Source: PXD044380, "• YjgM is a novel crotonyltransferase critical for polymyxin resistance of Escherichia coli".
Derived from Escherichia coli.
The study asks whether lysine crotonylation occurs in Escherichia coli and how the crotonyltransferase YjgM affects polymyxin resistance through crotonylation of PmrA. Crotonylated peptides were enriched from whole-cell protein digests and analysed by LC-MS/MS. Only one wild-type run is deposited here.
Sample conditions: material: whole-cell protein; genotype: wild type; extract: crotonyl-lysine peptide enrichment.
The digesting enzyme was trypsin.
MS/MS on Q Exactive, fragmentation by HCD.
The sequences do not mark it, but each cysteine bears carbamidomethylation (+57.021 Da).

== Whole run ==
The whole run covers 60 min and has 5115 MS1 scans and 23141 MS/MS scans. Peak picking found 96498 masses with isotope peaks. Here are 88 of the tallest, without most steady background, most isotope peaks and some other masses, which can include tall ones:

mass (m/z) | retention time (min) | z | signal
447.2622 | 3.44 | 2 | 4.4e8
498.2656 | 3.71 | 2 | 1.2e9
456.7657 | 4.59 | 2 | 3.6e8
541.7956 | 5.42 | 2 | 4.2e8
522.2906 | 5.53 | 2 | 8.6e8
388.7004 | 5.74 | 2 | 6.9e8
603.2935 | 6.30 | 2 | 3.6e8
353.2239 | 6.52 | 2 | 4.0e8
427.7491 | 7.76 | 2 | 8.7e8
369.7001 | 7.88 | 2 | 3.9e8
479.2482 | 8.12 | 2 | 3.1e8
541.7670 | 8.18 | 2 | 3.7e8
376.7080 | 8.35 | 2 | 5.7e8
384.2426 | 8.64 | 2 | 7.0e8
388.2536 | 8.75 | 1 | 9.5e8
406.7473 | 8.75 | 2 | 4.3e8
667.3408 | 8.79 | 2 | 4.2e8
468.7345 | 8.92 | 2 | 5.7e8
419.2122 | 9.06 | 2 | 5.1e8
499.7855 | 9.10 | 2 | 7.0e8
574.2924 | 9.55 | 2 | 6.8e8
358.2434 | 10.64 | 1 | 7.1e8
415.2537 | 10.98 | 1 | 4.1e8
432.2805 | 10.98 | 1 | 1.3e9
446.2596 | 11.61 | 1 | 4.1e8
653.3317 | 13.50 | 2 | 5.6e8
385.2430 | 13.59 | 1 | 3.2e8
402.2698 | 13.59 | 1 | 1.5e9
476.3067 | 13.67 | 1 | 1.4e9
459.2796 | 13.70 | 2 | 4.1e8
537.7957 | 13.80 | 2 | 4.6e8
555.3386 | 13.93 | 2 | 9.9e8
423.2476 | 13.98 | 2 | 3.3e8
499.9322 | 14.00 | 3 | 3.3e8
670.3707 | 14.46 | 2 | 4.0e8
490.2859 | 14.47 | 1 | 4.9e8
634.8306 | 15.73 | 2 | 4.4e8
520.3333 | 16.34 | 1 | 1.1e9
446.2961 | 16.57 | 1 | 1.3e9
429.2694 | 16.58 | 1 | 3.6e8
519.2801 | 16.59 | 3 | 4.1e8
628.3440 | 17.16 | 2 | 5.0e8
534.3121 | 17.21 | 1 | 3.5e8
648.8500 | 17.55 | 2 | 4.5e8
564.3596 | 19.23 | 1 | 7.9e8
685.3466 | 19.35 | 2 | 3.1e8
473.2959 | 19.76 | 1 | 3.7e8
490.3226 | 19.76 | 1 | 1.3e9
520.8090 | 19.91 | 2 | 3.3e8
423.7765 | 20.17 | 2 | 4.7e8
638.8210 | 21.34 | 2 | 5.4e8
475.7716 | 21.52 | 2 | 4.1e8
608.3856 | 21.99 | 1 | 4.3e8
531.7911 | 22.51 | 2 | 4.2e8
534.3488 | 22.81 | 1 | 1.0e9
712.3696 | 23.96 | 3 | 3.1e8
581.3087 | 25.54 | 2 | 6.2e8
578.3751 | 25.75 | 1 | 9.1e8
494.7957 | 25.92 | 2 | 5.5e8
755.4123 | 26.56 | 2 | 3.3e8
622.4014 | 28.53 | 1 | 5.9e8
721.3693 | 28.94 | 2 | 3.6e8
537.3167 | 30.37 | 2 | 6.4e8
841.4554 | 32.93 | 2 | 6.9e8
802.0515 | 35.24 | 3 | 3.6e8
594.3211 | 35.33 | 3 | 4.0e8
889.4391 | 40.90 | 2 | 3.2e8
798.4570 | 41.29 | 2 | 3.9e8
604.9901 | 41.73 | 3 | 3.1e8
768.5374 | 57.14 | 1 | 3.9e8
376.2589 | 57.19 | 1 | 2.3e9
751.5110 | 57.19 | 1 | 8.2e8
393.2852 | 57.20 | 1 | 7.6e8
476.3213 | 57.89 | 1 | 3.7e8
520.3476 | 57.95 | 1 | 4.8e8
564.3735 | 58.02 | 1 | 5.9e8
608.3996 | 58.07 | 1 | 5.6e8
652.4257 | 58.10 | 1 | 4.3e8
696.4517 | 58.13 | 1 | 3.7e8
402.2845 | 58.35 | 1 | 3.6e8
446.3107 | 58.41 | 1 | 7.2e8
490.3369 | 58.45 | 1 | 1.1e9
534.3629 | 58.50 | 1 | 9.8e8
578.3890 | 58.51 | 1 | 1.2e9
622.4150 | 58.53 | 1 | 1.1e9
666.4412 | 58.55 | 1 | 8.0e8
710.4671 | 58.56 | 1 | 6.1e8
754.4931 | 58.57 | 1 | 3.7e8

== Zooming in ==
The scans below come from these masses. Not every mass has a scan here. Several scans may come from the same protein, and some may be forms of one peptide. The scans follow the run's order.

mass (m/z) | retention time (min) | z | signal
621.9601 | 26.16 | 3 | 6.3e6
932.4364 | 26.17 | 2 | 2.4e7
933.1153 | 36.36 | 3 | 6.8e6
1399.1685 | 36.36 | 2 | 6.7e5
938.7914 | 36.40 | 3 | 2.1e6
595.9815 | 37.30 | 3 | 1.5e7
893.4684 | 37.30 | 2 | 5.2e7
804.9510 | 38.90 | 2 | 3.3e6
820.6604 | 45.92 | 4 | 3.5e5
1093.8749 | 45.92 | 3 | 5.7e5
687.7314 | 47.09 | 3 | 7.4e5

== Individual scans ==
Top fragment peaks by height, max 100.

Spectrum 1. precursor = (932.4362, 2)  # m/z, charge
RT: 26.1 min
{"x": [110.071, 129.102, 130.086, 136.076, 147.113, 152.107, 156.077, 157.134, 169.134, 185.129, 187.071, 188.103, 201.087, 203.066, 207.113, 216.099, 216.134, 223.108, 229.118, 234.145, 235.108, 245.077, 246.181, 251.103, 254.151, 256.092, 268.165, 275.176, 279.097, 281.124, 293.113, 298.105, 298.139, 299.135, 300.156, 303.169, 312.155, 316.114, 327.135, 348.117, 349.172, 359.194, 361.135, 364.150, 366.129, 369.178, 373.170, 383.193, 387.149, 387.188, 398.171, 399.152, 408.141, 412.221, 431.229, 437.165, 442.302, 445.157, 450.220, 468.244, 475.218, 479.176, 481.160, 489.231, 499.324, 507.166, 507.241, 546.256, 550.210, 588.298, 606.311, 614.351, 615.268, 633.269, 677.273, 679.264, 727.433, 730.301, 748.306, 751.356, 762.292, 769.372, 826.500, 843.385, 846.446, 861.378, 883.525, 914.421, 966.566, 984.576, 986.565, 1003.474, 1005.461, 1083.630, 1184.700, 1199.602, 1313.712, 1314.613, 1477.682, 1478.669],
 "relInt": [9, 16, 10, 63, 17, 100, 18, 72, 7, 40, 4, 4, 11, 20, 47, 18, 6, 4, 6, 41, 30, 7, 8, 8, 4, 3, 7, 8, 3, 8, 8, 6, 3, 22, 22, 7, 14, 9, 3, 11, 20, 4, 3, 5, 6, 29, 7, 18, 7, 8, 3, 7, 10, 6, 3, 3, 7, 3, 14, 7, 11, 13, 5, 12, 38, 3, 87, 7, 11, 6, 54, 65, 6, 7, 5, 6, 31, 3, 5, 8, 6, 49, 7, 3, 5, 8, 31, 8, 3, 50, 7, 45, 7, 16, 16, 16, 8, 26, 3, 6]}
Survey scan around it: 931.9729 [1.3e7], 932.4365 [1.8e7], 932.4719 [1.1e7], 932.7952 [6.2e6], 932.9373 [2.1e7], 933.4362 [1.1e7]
Proposed sequence: ALDSYDK[Crotonyl]AYYVGTDSK
Confidence: 99%
Other candidates: none
Assigned peaks:
129.102 y1-H2O+
130.086 y1-NH3+
136.076 immonium Y
147.113 y1+
157.134 a2+
185.129 b2+
203.066 internal DS
207.113 internal AY-CO
216.134 y2-H2O+
223.108 internal SY-CO
229.118 internal LD
234.145 y2+
235.108 internal AY
251.103 internal SY
268.165 internal K[Crotonyl]A
279.097 internal YD
300.156 b3+
312.155 internal DK[Crotonyl]
327.135 internal YY
348.117 internal DSY-H2O
349.172 y3+
359.194 a4+
361.135 internal GTDS
366.129 internal DSY
369.178 b4-H2O+
373.170 internal VGTD
383.193 internal DK[Crotonyl]A
387.188 b4+
398.171 internal AYY
431.229 internal K[Crotonyl]AY
450.220 y4+
475.218 internal YDK[Crotonyl]
481.160 internal DSYD
489.231 y5-H2O+
507.241 y5+
546.256 internal YDK[Crotonyl]A
588.298 y6-H2O+
606.311 y6+
751.356 y7-H2O+
769.372 y7+
843.385 b7-H2O+
914.421 b8-H2O+
1003.474 y9+
1199.602 y10+
1314.613 y11+
1477.682 y12+

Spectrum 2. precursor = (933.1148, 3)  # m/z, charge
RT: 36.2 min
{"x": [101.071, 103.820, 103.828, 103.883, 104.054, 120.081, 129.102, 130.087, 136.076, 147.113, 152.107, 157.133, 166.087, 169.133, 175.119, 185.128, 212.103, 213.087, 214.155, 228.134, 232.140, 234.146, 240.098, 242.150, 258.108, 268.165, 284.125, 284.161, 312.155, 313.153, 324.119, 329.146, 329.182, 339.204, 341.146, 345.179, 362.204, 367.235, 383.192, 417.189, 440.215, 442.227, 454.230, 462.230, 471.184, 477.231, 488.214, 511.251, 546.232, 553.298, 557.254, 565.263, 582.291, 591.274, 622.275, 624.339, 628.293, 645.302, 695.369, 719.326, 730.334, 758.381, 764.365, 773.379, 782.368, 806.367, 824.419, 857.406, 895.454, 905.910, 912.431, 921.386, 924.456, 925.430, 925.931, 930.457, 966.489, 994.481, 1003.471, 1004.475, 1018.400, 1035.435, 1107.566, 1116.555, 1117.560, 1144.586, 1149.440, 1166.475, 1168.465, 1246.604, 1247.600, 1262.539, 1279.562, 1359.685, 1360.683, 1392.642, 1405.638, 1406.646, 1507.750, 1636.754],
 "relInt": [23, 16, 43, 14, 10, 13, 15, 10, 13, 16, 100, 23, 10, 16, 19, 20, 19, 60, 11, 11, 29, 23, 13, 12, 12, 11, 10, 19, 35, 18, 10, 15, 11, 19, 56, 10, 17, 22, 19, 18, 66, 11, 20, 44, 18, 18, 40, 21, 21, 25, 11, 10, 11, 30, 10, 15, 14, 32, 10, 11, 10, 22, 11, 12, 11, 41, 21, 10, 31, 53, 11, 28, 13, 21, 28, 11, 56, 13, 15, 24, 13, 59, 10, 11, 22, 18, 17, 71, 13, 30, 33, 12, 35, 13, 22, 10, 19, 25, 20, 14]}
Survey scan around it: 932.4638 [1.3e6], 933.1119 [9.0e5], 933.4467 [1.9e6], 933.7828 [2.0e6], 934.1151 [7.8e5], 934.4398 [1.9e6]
Proposed sequence: AIEQDAK[Crotonyl]AAPDVQLLMNDSQNDQSK
Confidence: 99%
Other candidates: none
Assigned peaks:
101.071 immonium Q
104.054 immonium M
129.102 y1-H2O+
130.087 y1-NH3+
147.113 y1+
157.133 a2+
185.128 b2+
234.146 y2+
284.125 internal APD
312.155 internal PDV
339.204 internal AK[Crotonyl]A
345.179 y3-NH3+
362.204 y3+
383.192 internal DAK[Crotonyl]
440.215 internal PDVQ
442.227 b4+
454.230 internal DAK[Crotonyl]A
477.231 y4+
511.251 internal QDAK[Crotonyl]
553.298 internal PDVQL
557.254 b5+
591.274 y5+
628.293 b6+
719.326 y6+
806.367 y7+
824.419 b7+
895.454 b8+
921.386 y8+
930.457 b17-NH3++
966.489 b9+
1018.400 y9-NH3+
1035.435 y9+
1149.440 y10-NH3+
1166.475 y10+
1262.539 y11-NH3+
1279.562 y11+
1392.642 y12+

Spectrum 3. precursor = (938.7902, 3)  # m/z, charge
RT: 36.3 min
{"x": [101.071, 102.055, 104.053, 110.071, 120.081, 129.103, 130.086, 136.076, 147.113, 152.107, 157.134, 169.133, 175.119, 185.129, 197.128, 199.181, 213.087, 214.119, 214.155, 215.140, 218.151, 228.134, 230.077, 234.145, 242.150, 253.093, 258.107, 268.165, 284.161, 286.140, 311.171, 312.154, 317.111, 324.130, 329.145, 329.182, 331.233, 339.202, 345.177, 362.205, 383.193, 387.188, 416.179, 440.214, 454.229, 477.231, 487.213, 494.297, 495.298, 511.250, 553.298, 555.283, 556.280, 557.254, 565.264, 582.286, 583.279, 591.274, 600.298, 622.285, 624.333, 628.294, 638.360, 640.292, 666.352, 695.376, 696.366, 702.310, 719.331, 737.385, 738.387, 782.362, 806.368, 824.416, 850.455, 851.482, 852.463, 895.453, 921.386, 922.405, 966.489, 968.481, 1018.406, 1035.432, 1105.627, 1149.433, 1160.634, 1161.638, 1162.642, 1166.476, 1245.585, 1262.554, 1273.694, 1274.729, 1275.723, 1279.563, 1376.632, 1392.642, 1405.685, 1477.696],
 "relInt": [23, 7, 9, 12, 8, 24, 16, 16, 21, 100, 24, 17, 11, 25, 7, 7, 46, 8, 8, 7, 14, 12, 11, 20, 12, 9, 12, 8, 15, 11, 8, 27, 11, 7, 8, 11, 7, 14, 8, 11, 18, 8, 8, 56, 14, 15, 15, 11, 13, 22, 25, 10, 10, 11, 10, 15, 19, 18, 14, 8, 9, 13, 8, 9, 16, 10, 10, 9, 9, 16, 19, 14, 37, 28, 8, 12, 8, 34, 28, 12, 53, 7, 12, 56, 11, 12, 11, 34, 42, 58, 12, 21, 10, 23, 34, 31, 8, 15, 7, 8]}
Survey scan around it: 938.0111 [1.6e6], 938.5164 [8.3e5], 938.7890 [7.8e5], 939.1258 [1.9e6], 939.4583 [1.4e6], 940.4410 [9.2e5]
Proposed sequence: AIEQDAK[Crotonyl]AAP[Oxidation]DVQLLMNDSQNDQSK as its M+1 isotope
Confidence: 90%
Other candidates: none
Assigned peaks:
101.071 immonium Q
102.055 immonium E
104.053 immonium M
129.103 y1-H2O+
130.086 y1-NH3+
147.113 y1+
157.134 a2+
185.129 b2+
234.145 y2+
317.111 internal NDS
339.202 internal AK[Crotonyl]A
345.177 y3-NH3+
362.205 y3+
383.193 internal DAK[Crotonyl]
454.229 internal DAK[Crotonyl]A
477.231 y4+
511.250 internal QDAK[Crotonyl]
557.254 b5+
591.274 y5+
600.298 a6+
628.294 b6+
702.310 y6-NH3+
719.331 y6+
806.368 y7+
824.416 b7+
895.453 b8+
921.386 y8+
966.489 b9+
1018.406 y9-NH3+
1035.432 y9+
1166.476 y10+
1279.563 y11+
1392.642 y12+

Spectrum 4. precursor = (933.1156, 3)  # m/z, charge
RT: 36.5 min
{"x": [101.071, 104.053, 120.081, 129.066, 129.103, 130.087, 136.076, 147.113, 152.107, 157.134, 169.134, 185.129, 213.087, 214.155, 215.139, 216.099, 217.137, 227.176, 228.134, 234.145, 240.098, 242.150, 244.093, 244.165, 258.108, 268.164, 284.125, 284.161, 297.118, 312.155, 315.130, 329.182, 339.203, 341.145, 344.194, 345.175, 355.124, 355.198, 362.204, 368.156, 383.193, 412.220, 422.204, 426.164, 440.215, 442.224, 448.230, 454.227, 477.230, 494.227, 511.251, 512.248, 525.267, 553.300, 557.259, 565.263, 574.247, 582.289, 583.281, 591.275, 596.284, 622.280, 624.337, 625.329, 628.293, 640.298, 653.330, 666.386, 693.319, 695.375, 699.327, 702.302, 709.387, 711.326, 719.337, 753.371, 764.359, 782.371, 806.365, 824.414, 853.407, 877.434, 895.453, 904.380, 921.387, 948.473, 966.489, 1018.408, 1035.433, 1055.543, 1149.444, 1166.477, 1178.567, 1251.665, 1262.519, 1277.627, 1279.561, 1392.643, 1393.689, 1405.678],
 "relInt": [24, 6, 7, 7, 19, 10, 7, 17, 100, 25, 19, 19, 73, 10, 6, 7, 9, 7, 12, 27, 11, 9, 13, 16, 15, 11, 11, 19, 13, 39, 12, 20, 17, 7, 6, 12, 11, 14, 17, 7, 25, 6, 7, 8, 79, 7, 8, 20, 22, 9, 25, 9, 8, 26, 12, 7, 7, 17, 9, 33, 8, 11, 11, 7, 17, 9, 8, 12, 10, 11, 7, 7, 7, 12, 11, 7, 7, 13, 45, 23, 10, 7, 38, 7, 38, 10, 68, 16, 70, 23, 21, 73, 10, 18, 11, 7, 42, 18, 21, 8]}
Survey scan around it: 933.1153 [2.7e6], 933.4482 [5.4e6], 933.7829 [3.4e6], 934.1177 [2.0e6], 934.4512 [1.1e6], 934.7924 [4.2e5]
The same precursor as scan 2 and at about the same time. The peaks in common include scan 2's y5+, y6+, y7+, y8+, y9+, y10+, y11+ and y12+.
Proposed sequence: AIEQDAK[Crotonyl]AAPDVQLLMNDSQNDQSK
Confidence: 99%
Other candidates: none
Assigned peaks:
101.071 immonium Q
104.053 immonium M
129.103 y1-H2O+
130.087 y1-NH3+
147.113 y1+
157.134 a2+
185.129 b2+
213.087 internal PD
214.155 internal QL-CO
216.099 internal SQ
227.176 internal LL
228.134 internal VQ
234.145 y2+
240.098 internal EQ-H2O
242.150 internal QL
244.093 internal QD
258.108 internal EQ
268.164 internal AK[Crotonyl]
284.125 internal APD
312.155 internal PDV
315.130 internal QDA
339.203 internal AK[Crotonyl]A
344.194 y3-H2O+
345.175 y3-NH3+
362.204 y3+
383.193 internal DAK[Crotonyl]
440.215 internal PDVQ
448.230 b8++
454.227 internal DAK[Crotonyl]A
477.230 y4+
511.251 internal QDAK[Crotonyl]
553.300 internal PDVQL
557.259 b5+
574.247 y5-NH3+
591.275 y5+
628.293 b6+
666.386 internal PDVQLL
702.302 y6-NH3+
719.337 y6+
806.365 y7+
824.414 b7+
877.434 b8-H2O+
895.453 b8+
921.387 y8+
948.473 b9-H2O+
966.489 b9+
1018.408 y9-NH3+
1035.433 y9+
1149.444 y10-NH3+
1166.477 y10+
1178.567 b11+
1277.627 b12+
1279.561 y11+
1392.643 y12+

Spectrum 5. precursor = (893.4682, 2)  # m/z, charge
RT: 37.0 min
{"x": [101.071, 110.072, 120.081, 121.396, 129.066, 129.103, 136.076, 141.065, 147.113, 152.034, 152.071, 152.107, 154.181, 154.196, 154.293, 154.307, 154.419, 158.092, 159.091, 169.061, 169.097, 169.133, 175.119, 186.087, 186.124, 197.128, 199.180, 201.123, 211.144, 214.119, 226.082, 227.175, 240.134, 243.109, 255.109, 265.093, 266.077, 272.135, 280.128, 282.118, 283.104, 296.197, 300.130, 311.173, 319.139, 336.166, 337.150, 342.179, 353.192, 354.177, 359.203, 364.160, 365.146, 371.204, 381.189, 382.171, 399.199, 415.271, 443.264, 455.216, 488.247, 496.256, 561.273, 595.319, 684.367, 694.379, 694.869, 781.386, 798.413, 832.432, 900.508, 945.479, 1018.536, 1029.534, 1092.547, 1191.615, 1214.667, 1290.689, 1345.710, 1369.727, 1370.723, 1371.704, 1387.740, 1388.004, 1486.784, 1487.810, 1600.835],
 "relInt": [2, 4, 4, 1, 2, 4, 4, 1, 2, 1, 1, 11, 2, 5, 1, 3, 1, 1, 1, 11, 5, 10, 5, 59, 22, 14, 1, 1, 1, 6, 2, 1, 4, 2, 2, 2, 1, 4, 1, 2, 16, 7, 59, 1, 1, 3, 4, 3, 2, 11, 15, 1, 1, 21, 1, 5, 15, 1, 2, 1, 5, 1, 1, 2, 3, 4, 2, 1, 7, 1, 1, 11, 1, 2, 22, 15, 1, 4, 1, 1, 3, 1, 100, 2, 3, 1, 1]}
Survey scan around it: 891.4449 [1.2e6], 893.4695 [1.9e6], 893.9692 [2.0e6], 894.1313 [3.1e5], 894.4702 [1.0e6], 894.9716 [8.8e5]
Proposed sequence: GQNVPVVFFNK[Crotonyl]EPSR
Confidence: 99%
Other candidates: none
Assigned peaks:
101.071 immonium Q
120.081 immonium F
158.092 a2+
169.061 b2-NH3+
169.133 internal VP-CO
175.119 y1+
186.087 b2+
186.124 internal NV-CO
197.128 internal VP
214.119 internal NV
243.109 internal QN
272.135 a3+
282.118 b3-H2O+
283.104 b3-NH3+
296.197 internal VPV
300.130 b3+
311.173 internal NK[Crotonyl]
342.179 y3-NH3+
359.203 y3+
371.204 a4+
381.189 b4-H2O+
382.171 b4-NH3+
399.199 b4+
443.264 internal PVVF
488.247 y4+
496.256 b5+
595.319 b6+
684.367 y5+
781.386 y6-NH3+
798.413 y6+
945.479 y7+
1092.547 y8+
1191.615 y9+
1290.689 y10+
1369.727 y11-H2O+
1387.740 y11+
1600.835 y13+

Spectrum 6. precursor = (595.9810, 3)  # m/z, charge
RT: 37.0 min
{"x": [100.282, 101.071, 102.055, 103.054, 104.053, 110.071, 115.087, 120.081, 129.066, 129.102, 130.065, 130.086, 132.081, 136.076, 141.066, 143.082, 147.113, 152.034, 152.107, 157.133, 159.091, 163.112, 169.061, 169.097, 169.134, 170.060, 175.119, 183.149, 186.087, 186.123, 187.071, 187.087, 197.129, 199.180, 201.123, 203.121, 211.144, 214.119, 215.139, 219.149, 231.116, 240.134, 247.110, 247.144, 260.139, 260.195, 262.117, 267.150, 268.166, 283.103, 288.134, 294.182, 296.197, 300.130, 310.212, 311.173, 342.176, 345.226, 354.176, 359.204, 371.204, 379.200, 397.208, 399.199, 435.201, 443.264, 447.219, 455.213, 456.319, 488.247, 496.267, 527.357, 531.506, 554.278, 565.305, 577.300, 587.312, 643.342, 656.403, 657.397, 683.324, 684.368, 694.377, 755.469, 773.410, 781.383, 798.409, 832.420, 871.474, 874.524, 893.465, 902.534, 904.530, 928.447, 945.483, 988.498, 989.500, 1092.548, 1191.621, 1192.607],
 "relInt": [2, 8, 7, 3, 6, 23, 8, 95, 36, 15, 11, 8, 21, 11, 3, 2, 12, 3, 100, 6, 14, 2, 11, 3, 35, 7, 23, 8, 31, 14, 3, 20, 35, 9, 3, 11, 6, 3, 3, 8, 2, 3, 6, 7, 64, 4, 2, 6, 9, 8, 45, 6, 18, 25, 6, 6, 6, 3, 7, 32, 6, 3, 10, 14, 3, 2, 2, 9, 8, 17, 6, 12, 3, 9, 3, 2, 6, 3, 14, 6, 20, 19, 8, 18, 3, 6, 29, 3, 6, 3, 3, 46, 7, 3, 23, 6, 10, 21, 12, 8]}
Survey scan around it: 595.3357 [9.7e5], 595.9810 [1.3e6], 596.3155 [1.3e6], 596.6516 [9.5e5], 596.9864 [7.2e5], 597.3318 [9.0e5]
Same neutral mass as scan 5, in a different charge state and at about the same time. The peaks in common include scan 5's y1+, y3+, y4+, y5+, y6+, y7+, y8+ and y9+.
Proposed sequence: GQNVPVVFFNK[Crotonyl]EPSR
Confidence: 99%
Other candidates: none
Assigned peaks:
101.071 immonium Q
102.055 immonium E
120.081 immonium F
169.061 b2-NH3+
175.119 y1+
186.087 b2+
283.103 b3-NH3+
296.197 internal VPV
300.130 b3+
311.173 internal NVP
342.176 y3-NH3+
359.204 y3+
371.204 a4+
399.199 b4+
443.264 internal PVVF
488.247 y4+
587.312 y9-H2O++
684.368 y5+
781.383 y6-NH3+
798.409 y6+
893.465 parent++
928.447 y7-NH3+
945.483 y7+
1092.548 y8+
1191.621 y9+

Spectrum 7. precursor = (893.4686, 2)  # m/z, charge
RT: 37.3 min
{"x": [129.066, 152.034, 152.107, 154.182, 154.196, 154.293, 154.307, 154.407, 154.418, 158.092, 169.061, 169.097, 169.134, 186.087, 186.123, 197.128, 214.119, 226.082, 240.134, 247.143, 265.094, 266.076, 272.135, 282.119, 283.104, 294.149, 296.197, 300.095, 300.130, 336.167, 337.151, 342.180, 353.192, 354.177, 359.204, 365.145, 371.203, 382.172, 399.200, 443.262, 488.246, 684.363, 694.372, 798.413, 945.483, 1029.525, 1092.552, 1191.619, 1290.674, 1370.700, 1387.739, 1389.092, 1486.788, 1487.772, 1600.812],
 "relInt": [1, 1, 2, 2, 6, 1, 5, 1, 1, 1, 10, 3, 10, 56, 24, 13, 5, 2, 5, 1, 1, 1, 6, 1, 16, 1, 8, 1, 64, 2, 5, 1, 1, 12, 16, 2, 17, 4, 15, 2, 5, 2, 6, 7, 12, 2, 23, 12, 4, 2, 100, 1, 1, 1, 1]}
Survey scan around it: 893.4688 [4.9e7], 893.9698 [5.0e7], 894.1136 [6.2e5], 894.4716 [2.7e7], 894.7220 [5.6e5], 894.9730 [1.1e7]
The same precursor as scan 5 and at about the same time. Recurring here: that scan's y4+, y5+, y6+, y7+, y8+, y9+, y10+ and y11+.
Proposed sequence: GQNVPVVFFNK[Crotonyl]EPSR
Confidence: 99%
Other candidates: none
Assigned peaks:
158.092 a2+
169.061 b2-NH3+
169.134 internal VP-CO
186.087 b2+
186.123 internal NV-CO
197.128 internal VP
214.119 internal NV
247.143 internal VF
272.135 a3+
282.119 b3-H2O+
283.104 b3-NH3+
296.197 internal VPV
300.130 b3+
342.180 y3-NH3+
359.204 y3+
371.203 a4+
382.172 b4-NH3+
399.200 b4+
443.262 internal PVVF
488.246 y4+
684.363 y5+
694.372 y11++
798.413 y6+
945.483 y7+
1092.552 y8+
1191.619 y9+
1290.674 y10+
1370.700 y11-NH3+
1387.739 y11+
1486.788 y12+

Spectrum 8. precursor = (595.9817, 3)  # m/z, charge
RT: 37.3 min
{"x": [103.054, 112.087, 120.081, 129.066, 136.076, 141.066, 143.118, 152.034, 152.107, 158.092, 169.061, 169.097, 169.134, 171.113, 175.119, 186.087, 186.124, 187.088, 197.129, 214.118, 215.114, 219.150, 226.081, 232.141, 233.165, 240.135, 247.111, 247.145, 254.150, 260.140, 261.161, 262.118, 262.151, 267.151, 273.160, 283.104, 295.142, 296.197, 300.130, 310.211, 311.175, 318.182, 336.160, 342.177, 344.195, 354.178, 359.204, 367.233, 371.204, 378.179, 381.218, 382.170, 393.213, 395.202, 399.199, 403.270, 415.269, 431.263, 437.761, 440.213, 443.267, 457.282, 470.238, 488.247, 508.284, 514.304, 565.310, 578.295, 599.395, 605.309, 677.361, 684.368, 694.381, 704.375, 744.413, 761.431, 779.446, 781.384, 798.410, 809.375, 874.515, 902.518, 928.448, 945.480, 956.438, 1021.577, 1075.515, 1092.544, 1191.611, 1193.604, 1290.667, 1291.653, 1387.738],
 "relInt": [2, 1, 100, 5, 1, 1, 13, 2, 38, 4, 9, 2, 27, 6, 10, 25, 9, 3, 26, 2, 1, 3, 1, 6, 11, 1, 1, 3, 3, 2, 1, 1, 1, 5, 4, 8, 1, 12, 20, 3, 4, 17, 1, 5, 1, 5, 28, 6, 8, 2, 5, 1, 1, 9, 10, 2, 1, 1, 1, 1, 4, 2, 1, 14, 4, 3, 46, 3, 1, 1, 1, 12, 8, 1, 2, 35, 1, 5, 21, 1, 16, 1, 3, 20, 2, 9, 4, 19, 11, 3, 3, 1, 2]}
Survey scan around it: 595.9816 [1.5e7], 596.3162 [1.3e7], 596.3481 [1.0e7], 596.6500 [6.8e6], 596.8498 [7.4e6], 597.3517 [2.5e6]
The same neutral mass as scan 7, in a different charge state and at about the same time. Recurring here: scan 7's y3+, y4+, y5+, y6+, y7+, y8+, y9+ and y11+.
Proposed sequence: GQNVPVVFFNK[Crotonyl]EPSR
Confidence: 99%
Other candidates: none
Assigned peaks:
112.087 immonium R-NH3
120.081 immonium F
158.092 a2+
169.061 b2-NH3+
169.134 internal VP-CO
175.119 y1+
186.087 b2+
186.124 internal NV-CO
197.129 internal VP
214.118 internal NV
219.150 internal VF-CO
247.145 internal VF
262.118 internal FN
262.151 y2+
267.151 internal FF-CO
283.104 b3-NH3+
295.142 internal FF
296.197 internal VPV
300.130 b3+
342.177 y3-NH3+
359.204 y3+
371.204 a4+
382.170 b4-NH3+
399.199 b4+
440.213 internal NK[Crotonyl]E
443.267 internal PVVF
470.238 y4-H2O+
488.247 y4+
578.295 b6-NH3+
605.309 internal FFNK[Crotonyl]
677.361 b7-NH3+
684.368 y5+
704.375 internal PVVFFN
781.384 y6-NH3+
798.410 y6+
928.448 y7-NH3+
945.480 y7+
1075.515 y8-NH3+
1092.544 y8+
1191.611 y9+
1387.738 y11+

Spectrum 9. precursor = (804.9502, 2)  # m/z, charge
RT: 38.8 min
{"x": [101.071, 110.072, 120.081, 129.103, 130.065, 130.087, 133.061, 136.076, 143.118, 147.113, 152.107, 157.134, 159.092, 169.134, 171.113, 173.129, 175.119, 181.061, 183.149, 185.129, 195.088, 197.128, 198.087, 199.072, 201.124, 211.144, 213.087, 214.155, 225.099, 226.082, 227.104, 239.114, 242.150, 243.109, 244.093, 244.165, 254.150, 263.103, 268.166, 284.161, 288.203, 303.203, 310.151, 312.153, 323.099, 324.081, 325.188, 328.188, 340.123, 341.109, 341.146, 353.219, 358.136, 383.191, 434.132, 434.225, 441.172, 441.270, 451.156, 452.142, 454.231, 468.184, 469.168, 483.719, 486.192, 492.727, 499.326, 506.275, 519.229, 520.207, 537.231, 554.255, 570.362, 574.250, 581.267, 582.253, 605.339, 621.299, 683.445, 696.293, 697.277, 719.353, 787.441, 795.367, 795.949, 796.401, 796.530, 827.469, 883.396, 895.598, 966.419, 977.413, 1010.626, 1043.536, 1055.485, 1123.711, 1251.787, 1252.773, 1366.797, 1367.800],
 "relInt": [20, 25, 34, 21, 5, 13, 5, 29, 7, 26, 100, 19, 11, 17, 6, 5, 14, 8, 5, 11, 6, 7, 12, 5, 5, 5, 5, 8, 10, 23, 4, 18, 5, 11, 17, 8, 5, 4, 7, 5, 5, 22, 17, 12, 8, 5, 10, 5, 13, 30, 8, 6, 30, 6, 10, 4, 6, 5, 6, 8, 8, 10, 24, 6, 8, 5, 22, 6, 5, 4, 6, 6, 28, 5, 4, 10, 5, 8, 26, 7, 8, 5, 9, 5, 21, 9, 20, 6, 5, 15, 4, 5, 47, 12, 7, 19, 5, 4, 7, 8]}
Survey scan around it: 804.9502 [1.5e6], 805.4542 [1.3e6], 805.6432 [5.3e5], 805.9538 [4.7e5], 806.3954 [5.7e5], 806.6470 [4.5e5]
Proposed sequence: QNDQIDVLLAK[Crotonyl]GVK
Confidence: 99%
Other candidates: none
Assigned peaks:
101.071 a1+
129.103 y1-H2O+
130.087 y1-NH3+
147.113 y1+
157.134 internal LA-CO
185.129 internal LA
214.155 internal QI-CO
225.099 b2-H2O+
226.082 b2-NH3+
242.150 internal QI
243.109 b2+
244.093 internal DQ
254.150 internal K[Crotonyl]G
268.166 internal AK[Crotonyl]
303.203 y3+
325.188 internal AK[Crotonyl]G
328.188 internal IDV
340.123 b3-H2O+
341.109 b3-NH3+
353.219 internal K[Crotonyl]GV
358.136 b3+
441.270 internal IDVL
468.184 b4-H2O+
469.168 b4-NH3+
486.192 b4+
499.326 y4+
570.362 y5+
581.267 b5-H2O+
582.253 b5-NH3+
683.445 y6+
696.293 b6-H2O+
697.277 b6-NH3+
795.367 b7-H2O+
795.949 parent-H2O++
796.530 y7+
895.598 y8+
1010.626 y9+
1123.711 y10+
1366.797 y12+
1367.800 y12+ 13C

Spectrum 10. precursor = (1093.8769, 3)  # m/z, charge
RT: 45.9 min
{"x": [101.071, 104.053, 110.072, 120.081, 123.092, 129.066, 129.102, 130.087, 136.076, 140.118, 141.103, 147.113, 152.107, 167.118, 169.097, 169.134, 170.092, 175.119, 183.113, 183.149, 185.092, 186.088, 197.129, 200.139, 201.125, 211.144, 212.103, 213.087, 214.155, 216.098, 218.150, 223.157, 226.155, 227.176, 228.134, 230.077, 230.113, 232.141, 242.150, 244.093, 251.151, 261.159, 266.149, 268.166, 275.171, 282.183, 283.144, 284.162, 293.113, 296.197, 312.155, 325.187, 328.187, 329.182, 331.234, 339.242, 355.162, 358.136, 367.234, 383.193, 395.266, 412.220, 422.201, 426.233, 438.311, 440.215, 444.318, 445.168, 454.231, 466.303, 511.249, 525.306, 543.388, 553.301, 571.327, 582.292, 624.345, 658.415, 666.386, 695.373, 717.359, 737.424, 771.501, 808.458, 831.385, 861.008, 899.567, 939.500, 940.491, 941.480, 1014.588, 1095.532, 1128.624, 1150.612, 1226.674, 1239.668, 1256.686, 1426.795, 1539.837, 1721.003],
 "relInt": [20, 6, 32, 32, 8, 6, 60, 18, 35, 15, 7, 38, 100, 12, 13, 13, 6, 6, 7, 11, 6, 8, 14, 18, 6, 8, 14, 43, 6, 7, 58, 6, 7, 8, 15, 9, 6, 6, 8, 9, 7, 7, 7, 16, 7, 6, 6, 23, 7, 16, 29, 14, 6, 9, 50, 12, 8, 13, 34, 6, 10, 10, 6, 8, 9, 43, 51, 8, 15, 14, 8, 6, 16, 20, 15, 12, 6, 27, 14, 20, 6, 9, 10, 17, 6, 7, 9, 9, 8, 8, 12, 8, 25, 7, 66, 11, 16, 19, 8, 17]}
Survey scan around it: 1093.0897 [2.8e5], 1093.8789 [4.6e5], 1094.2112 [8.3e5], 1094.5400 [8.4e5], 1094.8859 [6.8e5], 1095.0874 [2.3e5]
Proposed sequence: AAPDVQLLMNDSQNDQSK[Crotonyl]QNDQIDVLLAK
Confidence: 99%
Other candidates: none
Assigned peaks:
101.071 immonium Q
104.053 immonium M
129.102 y1-H2O+
130.087 y1-NH3+
147.113 y1+
200.139 y2-H2O+
201.125 y2-NH3+
218.150 y2+
312.155 internal PDV
328.187 internal IDV
331.234 y3+
355.162 b4+
358.136 internal QND
383.193 internal APDV
412.220 internal QSK[Crotonyl]
426.233 a5+
440.215 internal PDVQ
444.318 y4+
445.168 internal NDSQ
454.231 b5+
543.388 y5+
553.301 internal PDVQL
582.292 b6+
658.415 y6+
666.386 internal PDVQLL
695.373 b7+
771.501 y7+
808.458 b8+
939.500 b9+
1014.588 y9+
1128.624 y10+
1239.668 y11-NH3+
1256.686 y11+
1539.837 y13+

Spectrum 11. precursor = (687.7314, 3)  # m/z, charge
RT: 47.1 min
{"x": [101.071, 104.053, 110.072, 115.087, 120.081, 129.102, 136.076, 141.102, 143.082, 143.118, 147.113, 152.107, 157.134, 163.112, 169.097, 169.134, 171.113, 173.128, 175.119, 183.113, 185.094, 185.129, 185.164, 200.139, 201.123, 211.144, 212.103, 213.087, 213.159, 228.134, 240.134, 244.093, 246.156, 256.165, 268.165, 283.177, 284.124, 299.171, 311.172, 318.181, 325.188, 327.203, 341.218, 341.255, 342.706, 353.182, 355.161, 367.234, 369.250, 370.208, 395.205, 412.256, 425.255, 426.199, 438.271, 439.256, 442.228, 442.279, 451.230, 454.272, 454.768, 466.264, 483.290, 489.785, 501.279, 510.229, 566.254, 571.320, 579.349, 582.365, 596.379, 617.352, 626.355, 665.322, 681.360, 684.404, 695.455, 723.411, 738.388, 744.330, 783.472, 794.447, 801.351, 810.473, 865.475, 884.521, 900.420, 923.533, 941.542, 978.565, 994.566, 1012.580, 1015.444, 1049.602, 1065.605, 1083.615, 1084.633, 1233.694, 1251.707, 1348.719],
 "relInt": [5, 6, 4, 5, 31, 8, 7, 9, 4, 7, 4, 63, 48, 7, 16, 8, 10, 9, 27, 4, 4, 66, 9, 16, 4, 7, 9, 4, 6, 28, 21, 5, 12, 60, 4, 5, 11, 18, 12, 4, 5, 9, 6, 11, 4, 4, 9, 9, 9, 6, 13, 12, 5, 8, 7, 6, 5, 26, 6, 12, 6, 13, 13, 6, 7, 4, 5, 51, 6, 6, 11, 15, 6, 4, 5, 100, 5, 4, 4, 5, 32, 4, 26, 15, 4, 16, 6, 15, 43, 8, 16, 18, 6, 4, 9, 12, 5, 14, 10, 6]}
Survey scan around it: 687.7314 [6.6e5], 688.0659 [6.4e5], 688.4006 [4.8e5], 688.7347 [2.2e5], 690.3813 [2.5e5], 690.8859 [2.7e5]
Proposed sequence: ALAINLVDPAAAGTVIEK[Crotonyl]AR
Confidence: 99%
Other candidates: none
Assigned peaks:
115.087 internal AA-CO
141.102 internal PA-CO
143.082 internal AA
157.134 a2+
169.097 internal PA
173.128 internal TV-CO
175.119 y1+
183.113 internal TV-H2O
185.094 internal DP-CO
185.129 b2+
185.164 internal LV-CO
200.139 internal IN-CO
201.123 internal TV
213.087 internal DP
213.159 internal LV
228.134 internal IN
240.134 internal PAA
246.156 y2+
256.165 b3+
268.165 internal K[Crotonyl]A
284.124 internal DPA
299.171 internal AIN
311.172 internal PAAA
327.203 internal NLV
341.218 internal INL
341.255 a4+
342.706 y5++
355.161 internal DPAA
369.250 b4+
412.256 internal LAIN
425.255 y3-NH3+
439.256 internal IEK[Crotonyl]
442.228 internal NLVD
442.279 y3+
466.264 b5-NH3+
483.290 b5+
571.320 y4+
579.349 b6-NH3+
596.379 b6+
617.352 y12-H2O++
626.355 y12++
684.404 y5+
783.472 y6+
810.473 b8+
884.521 y7+
923.533 y8-H2O+
941.542 y8+
978.565 b10+
994.566 y9-H2O+
1012.580 y9+
1049.602 b11+
1065.605 y10-H2O+
1083.615 y10+
1233.694 y12-H2O+
1251.707 y12+
1348.719 y13-H2O+

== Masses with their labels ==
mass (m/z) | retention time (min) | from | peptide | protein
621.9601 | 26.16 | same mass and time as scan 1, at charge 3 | ALDSYDK[Crotonyl]AYYVGTDSK | mglB
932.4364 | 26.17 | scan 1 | ALDSYDK[Crotonyl]AYYVGTDSK | mglB
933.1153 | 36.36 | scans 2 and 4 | AIEQDAK[Crotonyl]AAPDVQLLMNDSQNDQSK | mglB
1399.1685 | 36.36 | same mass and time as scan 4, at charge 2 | AIEQDAK[Crotonyl]AAPDVQLLMNDSQNDQSK | mglB
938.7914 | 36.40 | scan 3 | AIEQDAK[Crotonyl]AAP[Oxidation]DVQLLMNDSQNDQSK as its M+1 isotope | mglB
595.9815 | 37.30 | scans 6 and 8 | GQNVPVVFFNK[Crotonyl]EPSR | mglB
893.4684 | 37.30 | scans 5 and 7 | GQNVPVVFFNK[Crotonyl]EPSR | mglB
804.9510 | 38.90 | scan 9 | QNDQIDVLLAK[Crotonyl]GVK | mglB
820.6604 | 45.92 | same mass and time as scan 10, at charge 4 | AAPDVQLLMNDSQNDQSK[Crotonyl]QNDQIDVLLAK | mglB
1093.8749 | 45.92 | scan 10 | AAPDVQLLMNDSQNDQSK[Crotonyl]QNDQIDVLLAK | mglB
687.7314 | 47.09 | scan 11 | ALAINLVDPAAAGTVIEK[Crotonyl]AR | mglB

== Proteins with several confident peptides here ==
- Scans 1, 2, 3, 4, 5, 6, 7, 8, 9, 10 and 11: 6 peptides of D-galactose/methyl-galactoside binding periplasmic protein MglB (mglB, P0AEE5). These scans cover residues 46-119 and 121-136 of its 332 residues.